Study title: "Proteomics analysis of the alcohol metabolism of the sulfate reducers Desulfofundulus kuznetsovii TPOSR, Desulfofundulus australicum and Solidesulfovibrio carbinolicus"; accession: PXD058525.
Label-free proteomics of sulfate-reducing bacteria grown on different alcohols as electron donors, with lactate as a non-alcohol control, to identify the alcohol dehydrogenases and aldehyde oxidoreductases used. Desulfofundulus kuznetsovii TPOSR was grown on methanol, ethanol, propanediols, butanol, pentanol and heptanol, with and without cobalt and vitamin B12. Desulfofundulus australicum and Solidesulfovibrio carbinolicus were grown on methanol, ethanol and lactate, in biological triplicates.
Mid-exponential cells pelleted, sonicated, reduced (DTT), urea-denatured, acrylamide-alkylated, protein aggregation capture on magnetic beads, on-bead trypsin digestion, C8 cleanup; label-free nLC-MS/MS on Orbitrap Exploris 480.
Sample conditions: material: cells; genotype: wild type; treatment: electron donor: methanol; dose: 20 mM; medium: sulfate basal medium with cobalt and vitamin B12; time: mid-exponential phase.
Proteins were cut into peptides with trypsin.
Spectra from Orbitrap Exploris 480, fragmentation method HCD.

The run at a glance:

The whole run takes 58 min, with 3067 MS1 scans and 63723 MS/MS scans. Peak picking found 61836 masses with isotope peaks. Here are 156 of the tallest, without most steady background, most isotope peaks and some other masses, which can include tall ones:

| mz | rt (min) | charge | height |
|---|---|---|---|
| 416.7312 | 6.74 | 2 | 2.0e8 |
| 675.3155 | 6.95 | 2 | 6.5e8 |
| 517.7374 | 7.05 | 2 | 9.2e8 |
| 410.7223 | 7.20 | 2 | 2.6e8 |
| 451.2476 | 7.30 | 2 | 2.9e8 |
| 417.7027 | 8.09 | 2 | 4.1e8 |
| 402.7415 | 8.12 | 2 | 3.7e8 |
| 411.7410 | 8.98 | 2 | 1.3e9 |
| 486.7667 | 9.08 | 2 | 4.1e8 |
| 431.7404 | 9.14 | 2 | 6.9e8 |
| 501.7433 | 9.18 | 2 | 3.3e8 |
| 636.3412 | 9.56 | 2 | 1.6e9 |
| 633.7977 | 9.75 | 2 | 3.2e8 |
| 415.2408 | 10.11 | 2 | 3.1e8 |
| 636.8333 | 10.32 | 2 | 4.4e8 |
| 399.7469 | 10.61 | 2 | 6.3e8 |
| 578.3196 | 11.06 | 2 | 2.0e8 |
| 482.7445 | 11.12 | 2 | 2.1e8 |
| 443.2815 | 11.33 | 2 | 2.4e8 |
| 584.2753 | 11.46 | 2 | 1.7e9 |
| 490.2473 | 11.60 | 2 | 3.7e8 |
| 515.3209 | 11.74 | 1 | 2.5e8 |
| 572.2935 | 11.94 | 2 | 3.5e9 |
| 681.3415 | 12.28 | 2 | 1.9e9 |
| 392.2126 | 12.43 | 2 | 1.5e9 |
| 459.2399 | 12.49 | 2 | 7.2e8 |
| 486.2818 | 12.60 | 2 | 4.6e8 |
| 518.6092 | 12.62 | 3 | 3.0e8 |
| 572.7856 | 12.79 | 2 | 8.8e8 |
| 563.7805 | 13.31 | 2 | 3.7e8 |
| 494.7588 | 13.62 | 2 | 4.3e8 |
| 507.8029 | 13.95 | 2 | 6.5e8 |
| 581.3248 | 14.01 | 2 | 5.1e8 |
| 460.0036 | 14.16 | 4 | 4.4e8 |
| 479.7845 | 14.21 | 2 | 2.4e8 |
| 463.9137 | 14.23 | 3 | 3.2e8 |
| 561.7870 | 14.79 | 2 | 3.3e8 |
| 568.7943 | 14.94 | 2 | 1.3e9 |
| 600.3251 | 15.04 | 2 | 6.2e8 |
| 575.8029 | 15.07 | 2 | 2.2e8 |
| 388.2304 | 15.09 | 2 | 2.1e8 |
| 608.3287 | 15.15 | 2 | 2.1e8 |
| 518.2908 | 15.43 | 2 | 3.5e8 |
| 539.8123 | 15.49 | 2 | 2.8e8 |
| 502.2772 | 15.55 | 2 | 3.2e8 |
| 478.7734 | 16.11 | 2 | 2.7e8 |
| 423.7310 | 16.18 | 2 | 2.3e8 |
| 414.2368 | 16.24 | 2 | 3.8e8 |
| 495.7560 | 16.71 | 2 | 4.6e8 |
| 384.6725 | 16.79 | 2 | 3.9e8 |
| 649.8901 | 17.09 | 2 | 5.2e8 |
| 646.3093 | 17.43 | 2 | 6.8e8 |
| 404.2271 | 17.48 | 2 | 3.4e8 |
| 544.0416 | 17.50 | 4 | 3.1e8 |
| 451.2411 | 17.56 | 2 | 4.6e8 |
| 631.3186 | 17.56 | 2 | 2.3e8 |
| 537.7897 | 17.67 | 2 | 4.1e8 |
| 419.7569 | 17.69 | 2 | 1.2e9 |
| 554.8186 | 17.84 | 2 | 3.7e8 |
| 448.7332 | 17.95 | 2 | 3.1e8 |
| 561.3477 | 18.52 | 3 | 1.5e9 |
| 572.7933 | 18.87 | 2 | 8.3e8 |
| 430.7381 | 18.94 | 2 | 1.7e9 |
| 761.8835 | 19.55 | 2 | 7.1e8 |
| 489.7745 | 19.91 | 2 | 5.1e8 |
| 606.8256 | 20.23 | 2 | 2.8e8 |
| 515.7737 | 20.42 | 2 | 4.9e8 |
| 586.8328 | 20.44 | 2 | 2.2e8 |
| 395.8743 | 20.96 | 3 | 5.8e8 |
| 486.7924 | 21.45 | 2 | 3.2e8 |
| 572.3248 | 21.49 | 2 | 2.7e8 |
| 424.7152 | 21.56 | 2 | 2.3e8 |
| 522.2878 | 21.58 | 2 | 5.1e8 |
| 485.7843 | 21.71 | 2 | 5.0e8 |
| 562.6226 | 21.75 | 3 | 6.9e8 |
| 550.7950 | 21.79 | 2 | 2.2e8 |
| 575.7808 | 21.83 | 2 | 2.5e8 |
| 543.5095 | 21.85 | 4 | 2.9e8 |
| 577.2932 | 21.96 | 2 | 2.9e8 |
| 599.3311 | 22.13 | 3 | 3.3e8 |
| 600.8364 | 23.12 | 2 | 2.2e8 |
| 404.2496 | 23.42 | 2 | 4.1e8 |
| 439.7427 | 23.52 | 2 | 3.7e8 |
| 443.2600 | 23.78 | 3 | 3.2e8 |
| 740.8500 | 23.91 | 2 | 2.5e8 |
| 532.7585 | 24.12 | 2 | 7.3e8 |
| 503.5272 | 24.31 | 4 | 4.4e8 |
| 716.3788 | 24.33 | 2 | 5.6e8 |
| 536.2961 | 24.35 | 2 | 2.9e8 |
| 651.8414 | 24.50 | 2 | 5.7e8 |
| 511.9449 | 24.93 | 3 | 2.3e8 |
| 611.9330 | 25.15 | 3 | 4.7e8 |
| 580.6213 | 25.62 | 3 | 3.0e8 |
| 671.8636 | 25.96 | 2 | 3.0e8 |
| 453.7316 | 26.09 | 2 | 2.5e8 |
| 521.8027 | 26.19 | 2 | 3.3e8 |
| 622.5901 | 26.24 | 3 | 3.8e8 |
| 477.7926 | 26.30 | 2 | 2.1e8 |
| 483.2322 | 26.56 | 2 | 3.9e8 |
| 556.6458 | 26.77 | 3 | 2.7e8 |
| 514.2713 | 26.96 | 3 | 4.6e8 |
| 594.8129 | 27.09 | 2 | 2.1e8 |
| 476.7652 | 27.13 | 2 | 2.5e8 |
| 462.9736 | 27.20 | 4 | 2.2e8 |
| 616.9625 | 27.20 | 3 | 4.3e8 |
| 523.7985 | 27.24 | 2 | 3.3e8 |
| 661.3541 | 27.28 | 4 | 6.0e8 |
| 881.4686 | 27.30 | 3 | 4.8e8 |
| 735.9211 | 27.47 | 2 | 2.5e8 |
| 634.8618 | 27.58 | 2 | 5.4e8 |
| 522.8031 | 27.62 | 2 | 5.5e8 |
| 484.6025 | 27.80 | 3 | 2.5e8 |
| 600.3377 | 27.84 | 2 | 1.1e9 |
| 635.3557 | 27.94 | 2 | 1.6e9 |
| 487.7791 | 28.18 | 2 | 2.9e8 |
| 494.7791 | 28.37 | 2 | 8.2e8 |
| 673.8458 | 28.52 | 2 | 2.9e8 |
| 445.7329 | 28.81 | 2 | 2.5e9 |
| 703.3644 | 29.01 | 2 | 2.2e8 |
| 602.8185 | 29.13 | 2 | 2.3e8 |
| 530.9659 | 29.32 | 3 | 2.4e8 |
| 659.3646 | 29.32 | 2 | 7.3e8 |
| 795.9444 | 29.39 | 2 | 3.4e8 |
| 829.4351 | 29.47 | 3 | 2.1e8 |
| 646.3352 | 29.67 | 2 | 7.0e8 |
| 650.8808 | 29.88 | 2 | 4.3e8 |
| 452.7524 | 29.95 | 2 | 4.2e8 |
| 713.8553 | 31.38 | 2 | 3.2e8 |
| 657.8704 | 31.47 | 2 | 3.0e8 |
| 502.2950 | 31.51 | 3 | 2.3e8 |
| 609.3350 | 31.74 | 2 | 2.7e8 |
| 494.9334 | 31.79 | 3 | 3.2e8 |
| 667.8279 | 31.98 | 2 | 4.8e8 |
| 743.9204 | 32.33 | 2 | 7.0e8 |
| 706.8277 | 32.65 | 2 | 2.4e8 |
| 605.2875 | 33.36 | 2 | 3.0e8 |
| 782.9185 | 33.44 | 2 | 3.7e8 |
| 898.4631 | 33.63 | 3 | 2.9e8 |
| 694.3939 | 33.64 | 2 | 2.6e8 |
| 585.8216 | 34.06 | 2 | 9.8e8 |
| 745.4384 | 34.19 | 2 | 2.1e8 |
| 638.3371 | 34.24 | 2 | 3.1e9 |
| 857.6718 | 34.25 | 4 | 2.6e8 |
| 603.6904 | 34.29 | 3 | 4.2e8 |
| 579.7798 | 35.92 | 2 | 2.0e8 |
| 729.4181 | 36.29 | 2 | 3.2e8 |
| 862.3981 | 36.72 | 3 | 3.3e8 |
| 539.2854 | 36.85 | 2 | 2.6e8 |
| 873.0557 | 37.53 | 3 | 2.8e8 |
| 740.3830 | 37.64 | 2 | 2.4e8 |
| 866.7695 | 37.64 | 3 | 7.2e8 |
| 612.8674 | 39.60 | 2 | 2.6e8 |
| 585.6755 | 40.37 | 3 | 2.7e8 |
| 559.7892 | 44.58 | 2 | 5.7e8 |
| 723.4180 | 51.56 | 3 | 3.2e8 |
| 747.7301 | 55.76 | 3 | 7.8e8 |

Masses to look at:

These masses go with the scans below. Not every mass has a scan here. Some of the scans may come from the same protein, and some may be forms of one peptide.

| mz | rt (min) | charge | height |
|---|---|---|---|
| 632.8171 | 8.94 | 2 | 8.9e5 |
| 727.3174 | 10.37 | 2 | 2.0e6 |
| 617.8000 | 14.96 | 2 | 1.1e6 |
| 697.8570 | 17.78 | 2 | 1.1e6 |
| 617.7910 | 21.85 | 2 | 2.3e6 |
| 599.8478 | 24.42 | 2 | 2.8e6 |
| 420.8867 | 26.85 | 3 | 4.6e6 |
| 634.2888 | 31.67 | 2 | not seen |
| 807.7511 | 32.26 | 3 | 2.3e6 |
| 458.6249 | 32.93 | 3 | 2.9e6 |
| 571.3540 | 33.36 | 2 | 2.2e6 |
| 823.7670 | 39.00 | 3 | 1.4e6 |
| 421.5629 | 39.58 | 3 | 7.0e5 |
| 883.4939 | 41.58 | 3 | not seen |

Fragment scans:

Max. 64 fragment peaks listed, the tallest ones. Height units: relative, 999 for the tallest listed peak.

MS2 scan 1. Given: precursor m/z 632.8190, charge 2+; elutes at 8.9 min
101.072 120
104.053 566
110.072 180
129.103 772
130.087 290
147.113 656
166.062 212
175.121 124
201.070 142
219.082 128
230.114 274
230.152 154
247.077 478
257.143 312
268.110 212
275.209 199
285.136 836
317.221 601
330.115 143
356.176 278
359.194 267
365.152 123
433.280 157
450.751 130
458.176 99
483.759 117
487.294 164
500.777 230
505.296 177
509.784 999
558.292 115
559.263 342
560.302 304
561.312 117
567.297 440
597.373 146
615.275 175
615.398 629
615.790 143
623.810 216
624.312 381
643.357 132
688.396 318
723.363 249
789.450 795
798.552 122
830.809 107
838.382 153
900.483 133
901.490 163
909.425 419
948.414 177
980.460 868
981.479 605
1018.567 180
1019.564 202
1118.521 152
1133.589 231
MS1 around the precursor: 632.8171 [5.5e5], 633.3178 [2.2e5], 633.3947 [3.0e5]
Suggested sequence: MDTQTKQDGLK, confident
Peak annotations:
101.07,imm. Q
104.05,imm. M
129.10,y1-H2O
130.09,y1-NH3
147.11,y1
219.08,a2
230.11,int(TQ)
230.15,int(TK)
247.08,b2
317.22,y3
330.12,b3-H2O
450.75,y8-NH3++
458.18,b4-H2O
500.78,y9-H2O++
509.78,y9++
558.29,y10-H2O++
560.30,y5
567.30,y10++
623.81,precursor-H2O++
624.31,precursor-NH3++
688.40,y6
789.45,y7
900.48,y8-NH3
948.41,b8
1018.57,y9
1019.56,y9 iso1
1118.52,b10
1133.59,y10
Likely co-fragmented peptide: FHAADAENPHR (2+), giving y1 175.12, b2 285.14, b3 356.18, y7 838.38, y8 909.43, y9 980.46

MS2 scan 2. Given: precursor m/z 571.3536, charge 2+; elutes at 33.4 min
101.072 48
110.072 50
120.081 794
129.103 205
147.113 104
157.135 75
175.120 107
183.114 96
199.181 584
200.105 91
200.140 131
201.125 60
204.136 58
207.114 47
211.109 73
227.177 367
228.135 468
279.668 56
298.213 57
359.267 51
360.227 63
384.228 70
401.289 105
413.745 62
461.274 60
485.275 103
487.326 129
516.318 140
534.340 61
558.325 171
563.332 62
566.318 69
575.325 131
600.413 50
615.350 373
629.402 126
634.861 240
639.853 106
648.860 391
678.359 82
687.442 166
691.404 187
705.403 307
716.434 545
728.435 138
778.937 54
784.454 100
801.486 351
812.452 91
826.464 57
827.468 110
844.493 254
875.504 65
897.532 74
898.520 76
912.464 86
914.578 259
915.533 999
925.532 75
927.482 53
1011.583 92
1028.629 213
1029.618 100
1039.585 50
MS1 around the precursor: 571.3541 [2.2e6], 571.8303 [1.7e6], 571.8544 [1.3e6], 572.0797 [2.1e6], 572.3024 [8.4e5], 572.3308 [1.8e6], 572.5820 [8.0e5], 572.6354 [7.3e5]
Suggested sequence: ININSLGALVK, confident
Peak annotations:
129.10,y1-H2O
147.11,y1
200.14,a2
211.11,b2-NH3
228.14,b2
359.27,y3
487.33,y5
600.41,y6
687.44,y7
784.45,y8-NH3
801.49,y8
914.58,y9
1011.58,y10-NH3
Likely co-fragmented peptide: LLAQSIDLLR (2+), giving y1 175.12, b2 227.18, b3 298.21, y3 401.29, y4 516.32, y5 629.40, y6 716.43, y7 844.49, y8 915.53

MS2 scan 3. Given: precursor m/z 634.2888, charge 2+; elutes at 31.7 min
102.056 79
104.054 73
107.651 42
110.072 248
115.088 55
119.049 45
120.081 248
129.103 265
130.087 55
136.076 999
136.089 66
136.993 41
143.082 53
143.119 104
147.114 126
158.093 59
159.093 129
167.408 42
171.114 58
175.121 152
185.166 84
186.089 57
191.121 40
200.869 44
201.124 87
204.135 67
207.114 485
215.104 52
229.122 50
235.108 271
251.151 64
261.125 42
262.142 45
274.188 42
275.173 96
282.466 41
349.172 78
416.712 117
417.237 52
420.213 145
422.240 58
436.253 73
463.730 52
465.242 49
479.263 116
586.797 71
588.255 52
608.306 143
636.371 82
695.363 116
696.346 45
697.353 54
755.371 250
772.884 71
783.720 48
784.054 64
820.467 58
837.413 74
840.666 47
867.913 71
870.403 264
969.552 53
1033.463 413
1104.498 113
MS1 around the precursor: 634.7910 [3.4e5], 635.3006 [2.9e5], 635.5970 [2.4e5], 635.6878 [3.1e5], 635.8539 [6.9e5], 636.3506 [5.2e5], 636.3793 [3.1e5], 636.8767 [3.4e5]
Suggested sequence: YAYDFEGFAGK, confident
Peak annotations:
102.06,imm. E
120.08,imm. F
129.10,y1-H2O
130.09,y1-NH3
136.08,imm. Y
147.11,y1
204.14,y2
207.11,a2
235.11,b2
275.17,y3
422.24,y4
479.26,y5
608.31,y6
755.37,y7
870.40,y8
1033.46,y9
1104.50,y10

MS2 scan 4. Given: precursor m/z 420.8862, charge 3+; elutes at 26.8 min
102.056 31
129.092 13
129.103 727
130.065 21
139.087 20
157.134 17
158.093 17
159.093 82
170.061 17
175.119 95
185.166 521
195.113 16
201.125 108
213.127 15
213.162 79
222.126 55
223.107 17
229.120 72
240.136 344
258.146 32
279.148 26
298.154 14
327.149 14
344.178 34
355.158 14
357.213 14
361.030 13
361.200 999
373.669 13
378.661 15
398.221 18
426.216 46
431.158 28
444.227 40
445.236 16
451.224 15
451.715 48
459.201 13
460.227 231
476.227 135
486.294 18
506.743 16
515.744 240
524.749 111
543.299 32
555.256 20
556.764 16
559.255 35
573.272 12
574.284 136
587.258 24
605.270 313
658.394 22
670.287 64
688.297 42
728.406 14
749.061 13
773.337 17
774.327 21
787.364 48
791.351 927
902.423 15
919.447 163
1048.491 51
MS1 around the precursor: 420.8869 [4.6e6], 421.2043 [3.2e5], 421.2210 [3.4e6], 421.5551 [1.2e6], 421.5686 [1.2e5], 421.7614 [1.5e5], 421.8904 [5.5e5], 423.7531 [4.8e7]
Suggested sequence: LVEKWEDWR, confident
Peak annotations:
102.06,imm. E
158.09,y1-NH3
159.09,imm. W
175.12,y1
185.17,a2
201.13,int(VE-CO)
213.16,b2
229.12,int(VE)
240.14,int(EK-H2O)
258.15,int(EK)
357.21,int(VEK)
361.20,y2
426.22,int(EKW-H2O)
431.16,int(WED)
444.23,int(EKW)
451.22,y6-H2O++
451.72,y6-NH3++
459.20,y3-NH3
460.23,y6++
476.23,y3
515.74,y7-H2O++
524.75,y7++
543.30,int(VEKW)
559.26,int(KWED)
573.27,int(EKWE)
574.28,y8++
587.26,y4-H2O
605.27,y4
773.34,y5-H2O
774.33,y5-NH3
791.35,y5
902.42,y6-NH3
919.45,y6
1048.49,y7

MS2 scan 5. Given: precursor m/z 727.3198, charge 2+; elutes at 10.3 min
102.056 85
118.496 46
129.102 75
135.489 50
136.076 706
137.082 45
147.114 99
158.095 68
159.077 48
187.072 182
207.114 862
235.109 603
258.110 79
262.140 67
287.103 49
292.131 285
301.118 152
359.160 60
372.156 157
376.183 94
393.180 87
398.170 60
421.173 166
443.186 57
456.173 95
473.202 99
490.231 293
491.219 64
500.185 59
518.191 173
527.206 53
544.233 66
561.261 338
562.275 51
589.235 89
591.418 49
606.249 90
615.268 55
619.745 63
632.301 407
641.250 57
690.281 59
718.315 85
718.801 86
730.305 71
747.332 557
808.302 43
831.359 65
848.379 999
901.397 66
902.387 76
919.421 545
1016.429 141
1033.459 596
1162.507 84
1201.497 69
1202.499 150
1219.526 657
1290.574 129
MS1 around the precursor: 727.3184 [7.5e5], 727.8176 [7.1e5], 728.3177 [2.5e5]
Suggested sequence: YAGENATDAANNDK, confident
Peak annotations:
102.06,imm. E
129.10,y1-H2O
136.08,imm. Y
137.08,imm. Y iso1
147.11,y1
159.08,int(GE-CO)
187.07,int(GE)
207.11,a2
235.11,b2
258.11,int(AGE)
262.14,y2
292.13,b3
301.12,int(GEN)
359.16,y3-NH3
372.16,int(AGEN)
376.18,y3
393.18,a4
421.17,b4
473.20,y4-NH3
490.23,y4
518.19,b5-NH3
544.23,y5-NH3
561.26,y5
589.24,b6-NH3
606.25,b6
615.27,y6-NH3
632.30,y6
690.28,b7-NH3
718.32,precursor-H2O++
718.80,precursor-NH3++
730.31,y7-NH3
747.33,y7
831.36,y8-NH3
848.38,y8
901.40,y9-H2O
902.39,y9-NH3
919.42,y9
1016.43,y10-NH3
1033.46,y10
1162.51,y11
1201.50,y12-H2O
1202.50,y12-NH3
1219.53,y12
1290.57,y13

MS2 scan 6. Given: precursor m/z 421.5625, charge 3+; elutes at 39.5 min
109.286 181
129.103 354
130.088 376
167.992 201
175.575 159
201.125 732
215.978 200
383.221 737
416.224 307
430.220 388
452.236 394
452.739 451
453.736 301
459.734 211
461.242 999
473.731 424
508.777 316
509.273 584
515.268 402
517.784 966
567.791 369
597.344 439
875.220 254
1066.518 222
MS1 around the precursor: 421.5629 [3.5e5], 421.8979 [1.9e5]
Suggested sequence: none found

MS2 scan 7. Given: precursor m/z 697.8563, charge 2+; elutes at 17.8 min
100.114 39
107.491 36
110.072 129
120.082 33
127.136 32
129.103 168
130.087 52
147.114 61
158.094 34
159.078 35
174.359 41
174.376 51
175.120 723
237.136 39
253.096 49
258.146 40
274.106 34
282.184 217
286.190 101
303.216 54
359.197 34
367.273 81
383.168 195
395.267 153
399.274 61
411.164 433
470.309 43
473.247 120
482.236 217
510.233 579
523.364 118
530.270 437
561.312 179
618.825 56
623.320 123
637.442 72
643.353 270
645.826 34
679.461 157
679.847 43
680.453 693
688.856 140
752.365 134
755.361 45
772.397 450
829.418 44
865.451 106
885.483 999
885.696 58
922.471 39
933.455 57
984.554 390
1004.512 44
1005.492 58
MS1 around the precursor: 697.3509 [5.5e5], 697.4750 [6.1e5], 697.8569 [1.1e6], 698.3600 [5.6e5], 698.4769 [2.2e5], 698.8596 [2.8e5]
Suggested sequence: SADHVIELGPGSGR, confident
Peak annotations:
110.07,imm. H
158.09,y1-NH3
159.08,b2
175.12,y1
237.14,int(HV)
253.10,int(DH)
274.11,b3
383.17,a4
411.16,b4
473.25,y5
482.24,a5
510.23,b5
530.27,y6
561.31,y11++
618.83,y12++
623.32,b6
643.35,y7
645.83,y13-NH3++
688.86,precursor-H2O++
752.37,b7
755.36,y8-NH3
772.40,y8
865.45,b8
885.48,y9
922.47,b9
984.55,y10

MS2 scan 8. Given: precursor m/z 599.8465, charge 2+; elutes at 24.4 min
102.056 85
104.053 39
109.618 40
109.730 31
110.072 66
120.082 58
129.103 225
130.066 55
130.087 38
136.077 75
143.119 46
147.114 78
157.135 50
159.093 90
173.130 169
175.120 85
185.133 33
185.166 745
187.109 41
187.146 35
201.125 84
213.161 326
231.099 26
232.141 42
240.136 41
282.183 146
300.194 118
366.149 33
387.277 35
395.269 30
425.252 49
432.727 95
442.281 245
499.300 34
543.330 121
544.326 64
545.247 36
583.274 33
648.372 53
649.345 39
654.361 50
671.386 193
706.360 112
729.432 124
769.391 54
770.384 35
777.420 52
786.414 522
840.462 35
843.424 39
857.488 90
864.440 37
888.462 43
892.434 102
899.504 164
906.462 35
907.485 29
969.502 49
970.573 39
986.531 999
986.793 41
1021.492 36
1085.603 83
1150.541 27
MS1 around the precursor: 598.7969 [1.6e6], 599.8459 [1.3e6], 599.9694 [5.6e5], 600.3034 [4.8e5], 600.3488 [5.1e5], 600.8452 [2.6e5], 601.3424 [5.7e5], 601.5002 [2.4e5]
Suggested sequence: IVSIDQTPIGR, confident
Peak annotations:
173.13,int(SI-CO)
175.12,y1
185.17,a2
187.11,int(VS)
201.13,int(SI)
213.16,b2
232.14,y2
282.18,b3-H2O
300.19,b3
395.27,b4-H2O
425.25,y4-NH3
442.28,y4
543.33,y5
654.36,y6-NH3
671.39,y6
769.39,y7-NH3
786.41,y7
899.50,y8
969.50,y9-NH3
986.53,y9
1085.60,y10
Likely co-fragmented peptide: LYRSEGWEEMEKIK (3+), giving y1 147.11, b6 706.36, y6 777.42, b7 892.43, y7 906.46

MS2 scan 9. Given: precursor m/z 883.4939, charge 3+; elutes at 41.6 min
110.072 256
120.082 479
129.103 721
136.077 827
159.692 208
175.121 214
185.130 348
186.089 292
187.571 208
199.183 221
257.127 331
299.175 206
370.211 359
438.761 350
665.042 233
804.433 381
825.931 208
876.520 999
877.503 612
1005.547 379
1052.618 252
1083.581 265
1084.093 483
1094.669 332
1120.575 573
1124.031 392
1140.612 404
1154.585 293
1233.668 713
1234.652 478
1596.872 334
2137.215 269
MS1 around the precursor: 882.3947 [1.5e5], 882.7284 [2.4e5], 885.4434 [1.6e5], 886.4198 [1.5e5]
Suggested sequence: LAGQLGSGLVGVTYVLDEPSIGLHPR, probable
Peak annotations:
110.07,imm. H
136.08,imm. Y
175.12,y1
185.13,b2
186.09,int(GQ)
257.13,int(AGQ)
299.18,int(GQL)
370.21,b4
438.76,y8++
876.52,y8
877.50,precursor-H2O+++
1005.55,y9
1052.62,b12
1083.58,y21++
1120.58,y10
1233.67,y11
1596.87,y14

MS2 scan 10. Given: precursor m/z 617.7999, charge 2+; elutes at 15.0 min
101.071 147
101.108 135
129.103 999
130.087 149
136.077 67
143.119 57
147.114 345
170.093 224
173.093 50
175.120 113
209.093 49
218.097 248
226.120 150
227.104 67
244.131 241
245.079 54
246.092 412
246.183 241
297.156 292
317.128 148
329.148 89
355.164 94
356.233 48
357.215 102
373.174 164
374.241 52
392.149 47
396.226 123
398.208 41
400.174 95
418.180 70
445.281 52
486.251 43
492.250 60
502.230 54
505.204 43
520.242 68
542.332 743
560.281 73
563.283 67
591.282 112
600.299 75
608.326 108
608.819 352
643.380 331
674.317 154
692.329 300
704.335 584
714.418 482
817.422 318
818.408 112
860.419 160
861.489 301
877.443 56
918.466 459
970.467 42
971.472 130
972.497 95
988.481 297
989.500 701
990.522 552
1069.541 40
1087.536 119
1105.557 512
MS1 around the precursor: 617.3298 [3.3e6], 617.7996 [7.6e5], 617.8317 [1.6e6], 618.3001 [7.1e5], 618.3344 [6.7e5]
Suggested sequence: NMATLSGGEAQR, confident
Peak annotations:
101.07,imm. Q
175.12,y1
218.10,a2
246.09,b2
317.13,b3
329.15,int(EAQ)
418.18,b4
486.25,y10-H2O++
560.28,y5
704.34,y7
817.42,y8
918.47,y9
989.50,y10
Likely co-fragmented peptide: KDEFATPAQVK (2+), giving y1 147.11, b2 244.13, y2 246.18, b3 373.17, y3 374.24, y4 445.28, b4 520.24, y5 542.33, b5 591.28, y6 643.38, b6 692.33, y7 714.42, b8 860.42, y8 861.49, b9 988.48, y10 1105.56

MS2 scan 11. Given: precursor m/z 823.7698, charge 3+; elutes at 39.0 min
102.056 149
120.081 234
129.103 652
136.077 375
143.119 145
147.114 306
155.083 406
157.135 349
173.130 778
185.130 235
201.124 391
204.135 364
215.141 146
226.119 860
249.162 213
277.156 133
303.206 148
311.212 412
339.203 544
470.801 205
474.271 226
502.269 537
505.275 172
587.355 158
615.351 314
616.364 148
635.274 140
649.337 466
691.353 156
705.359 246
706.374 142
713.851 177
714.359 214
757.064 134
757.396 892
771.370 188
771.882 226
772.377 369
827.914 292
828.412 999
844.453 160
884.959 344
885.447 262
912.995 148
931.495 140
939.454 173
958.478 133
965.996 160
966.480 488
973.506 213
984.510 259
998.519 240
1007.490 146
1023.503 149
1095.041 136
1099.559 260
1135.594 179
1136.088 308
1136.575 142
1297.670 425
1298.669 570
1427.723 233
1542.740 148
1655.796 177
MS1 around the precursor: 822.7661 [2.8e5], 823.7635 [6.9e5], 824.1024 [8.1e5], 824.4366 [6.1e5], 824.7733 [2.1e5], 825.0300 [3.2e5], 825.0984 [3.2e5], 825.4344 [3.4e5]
Suggested sequence: SLPGALYILDEPTTGLHMQEVGK, confident
Peak annotations:
102.06,imm. E
129.10,y1-H2O
136.08,imm. Y
147.11,y1
173.13,a2
201.12,b2
204.14,y2
226.12,int(PGA)
303.21,y3
339.20,int(LPGA)
502.27,int(PGALY)
615.35,int(PGALYI)
649.34,y12++
691.35,y6
705.36,y13-NH3++
713.85,y13++
757.06,y21+++
771.37,y14++
827.91,y15++
828.41,y7
966.00,y17++
998.52,y9
1099.56,y10
1297.67,y12
1298.67,y12 iso1

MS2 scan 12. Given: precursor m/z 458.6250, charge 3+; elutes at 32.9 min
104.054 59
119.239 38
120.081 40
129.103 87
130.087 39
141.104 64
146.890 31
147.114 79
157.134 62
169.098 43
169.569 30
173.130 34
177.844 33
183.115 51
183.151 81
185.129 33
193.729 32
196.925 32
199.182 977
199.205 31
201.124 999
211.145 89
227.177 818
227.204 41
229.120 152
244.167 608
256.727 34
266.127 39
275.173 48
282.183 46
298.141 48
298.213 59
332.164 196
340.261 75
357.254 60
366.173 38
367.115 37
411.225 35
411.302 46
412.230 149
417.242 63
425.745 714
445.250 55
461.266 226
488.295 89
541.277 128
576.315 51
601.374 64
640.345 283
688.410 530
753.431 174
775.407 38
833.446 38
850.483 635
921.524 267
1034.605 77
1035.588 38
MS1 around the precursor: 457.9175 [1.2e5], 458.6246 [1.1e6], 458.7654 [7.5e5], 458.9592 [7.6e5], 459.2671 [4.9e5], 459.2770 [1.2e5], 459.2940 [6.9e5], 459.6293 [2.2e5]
Suggested sequence: LLLLAPLVEHQK, confident
Peak annotations:
129.10,y1-H2O
130.09,y1-NH3
141.10,int(AP-CO)
147.11,y1
157.13,int(LA-CO)
169.10,int(AP)
183.15,int(PL-CO)
185.13,int(LA)
199.18,a2
211.15,int(PL)
227.18,b2
266.13,int(HQ)
275.17,y2
282.18,int(LAP)
298.21,int(LLA)
340.26,b3
411.30,int(LLLA)
412.23,y3
425.75,y7++
461.27,y8++
541.28,y4
576.32,int(PLVEH)
640.35,y5
753.43,y6
850.48,y7
921.52,y8
1034.61,y9
Likely co-fragmented peptide: DLSLMIPK (2+), giving b2 229.12, y2 244.17, y3 357.25, y4 488.30, y5 601.37, y6 688.41

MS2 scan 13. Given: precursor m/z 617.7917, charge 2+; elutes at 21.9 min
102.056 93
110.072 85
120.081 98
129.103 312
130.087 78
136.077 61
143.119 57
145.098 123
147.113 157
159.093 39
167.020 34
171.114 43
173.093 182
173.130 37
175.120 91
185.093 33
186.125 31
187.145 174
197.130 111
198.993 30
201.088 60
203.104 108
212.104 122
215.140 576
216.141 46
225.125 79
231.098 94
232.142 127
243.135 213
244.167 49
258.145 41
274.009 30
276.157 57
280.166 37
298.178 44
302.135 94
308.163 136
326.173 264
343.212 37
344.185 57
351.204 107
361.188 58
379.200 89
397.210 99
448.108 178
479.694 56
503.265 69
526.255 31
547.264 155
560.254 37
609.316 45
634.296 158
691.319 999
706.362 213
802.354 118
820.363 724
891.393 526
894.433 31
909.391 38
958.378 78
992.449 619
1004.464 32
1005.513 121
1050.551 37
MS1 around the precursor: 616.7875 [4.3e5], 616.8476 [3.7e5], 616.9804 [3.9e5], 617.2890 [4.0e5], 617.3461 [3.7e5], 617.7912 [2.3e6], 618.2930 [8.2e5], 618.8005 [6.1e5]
Suggested sequence: ELTAEGSWEGR, confident
Peak annotations:
102.06,a1
145.10,int(TA-CO)
159.09,imm. W
173.09,int(TA)
175.12,y1
201.09,int(AE)
215.14,a2
216.14,a2 iso1
225.13,b2-H2O
232.14,y2
243.14,b2
302.14,int(TAE)
326.17,b3-H2O
344.19,b3
361.19,y3
397.21,b4-H2O
526.26,b5-H2O
547.26,y4
634.30,y5
691.32,y6
802.35,y7-H2O
820.36,y7
891.39,y8
992.45,y9

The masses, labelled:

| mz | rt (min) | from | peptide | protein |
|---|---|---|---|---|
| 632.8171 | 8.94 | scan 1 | MDTQTKQDGLK | dITP/XTP pyrophosphatase (A0A4P6HFV0) |
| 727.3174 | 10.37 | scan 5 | YAGENATDAANNDK | dITP/XTP pyrophosphatase (A0A4P6HFV0) |
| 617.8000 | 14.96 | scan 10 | NMATLSGGEAQR | UvrABC system protein A (A0A4P6HMB8) |
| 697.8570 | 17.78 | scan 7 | SADHVIELGPGSGR | UvrABC system protein A (A0A4P6HMB8) |
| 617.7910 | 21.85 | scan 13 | ELTAEGSWEGR | dITP/XTP pyrophosphatase (A0A4P6HFV0) |
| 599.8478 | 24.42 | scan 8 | IVSIDQTPIGR | UvrABC system protein A (A0A4P6HMB8) |
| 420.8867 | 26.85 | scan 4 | LVEKWEDWR | dITP/XTP pyrophosphatase (A0A4P6HFV0) |
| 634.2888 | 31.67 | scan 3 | YAYDFEGFAGK | Arylsulfotransferase (ASST) (A0A4P6HNZ8) |
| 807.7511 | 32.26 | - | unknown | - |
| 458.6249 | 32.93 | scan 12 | LLLLAPLVEHQK | UvrABC system protein A (A0A4P6HMB8) |
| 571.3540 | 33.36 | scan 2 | ININSLGALVK | Arylsulfotransferase (ASST) (A0A4P6HNZ8) |
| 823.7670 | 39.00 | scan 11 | SLPGALYILDEPTTGLHMQEVGK | UvrABC system protein A (A0A4P6HMB8) |
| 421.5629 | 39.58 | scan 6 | unknown | - |
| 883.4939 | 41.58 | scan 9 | LAGQLGSGLVGVTYVLDEPSIGLHPR | UvrABC system protein A (A0A4P6HMB8) |

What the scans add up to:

- Scans 1, 4, 5 and 13: 4 peptides of dITP/XTP pyrophosphatase (C3Y92_01530, A0A4P6HFV0, Solidesulfovibrio carbinolicus). These scans cover residues 1-11, 97-110, 140-150 and 197-205 of its 208 residues.
- Scans 2 and 3: 2 peptides of Arylsulfotransferase (ASST) (C3Y92_16810, A0A4P6HNZ8, Solidesulfovibrio carbinolicus). These scans cover residues 200-210 and 436-446 of its 480 residues.
- Scans 7, 8, 9, 10, 11 and 12: 6 peptides of UvrABC system protein A (C3Y92_07605, A0A4P6HMB8, Solidesulfovibrio carbinolicus). These scans cover residues 151-162, 467-478, 481-506, 537-550, 666-676 and 829-851 of its 918 residues.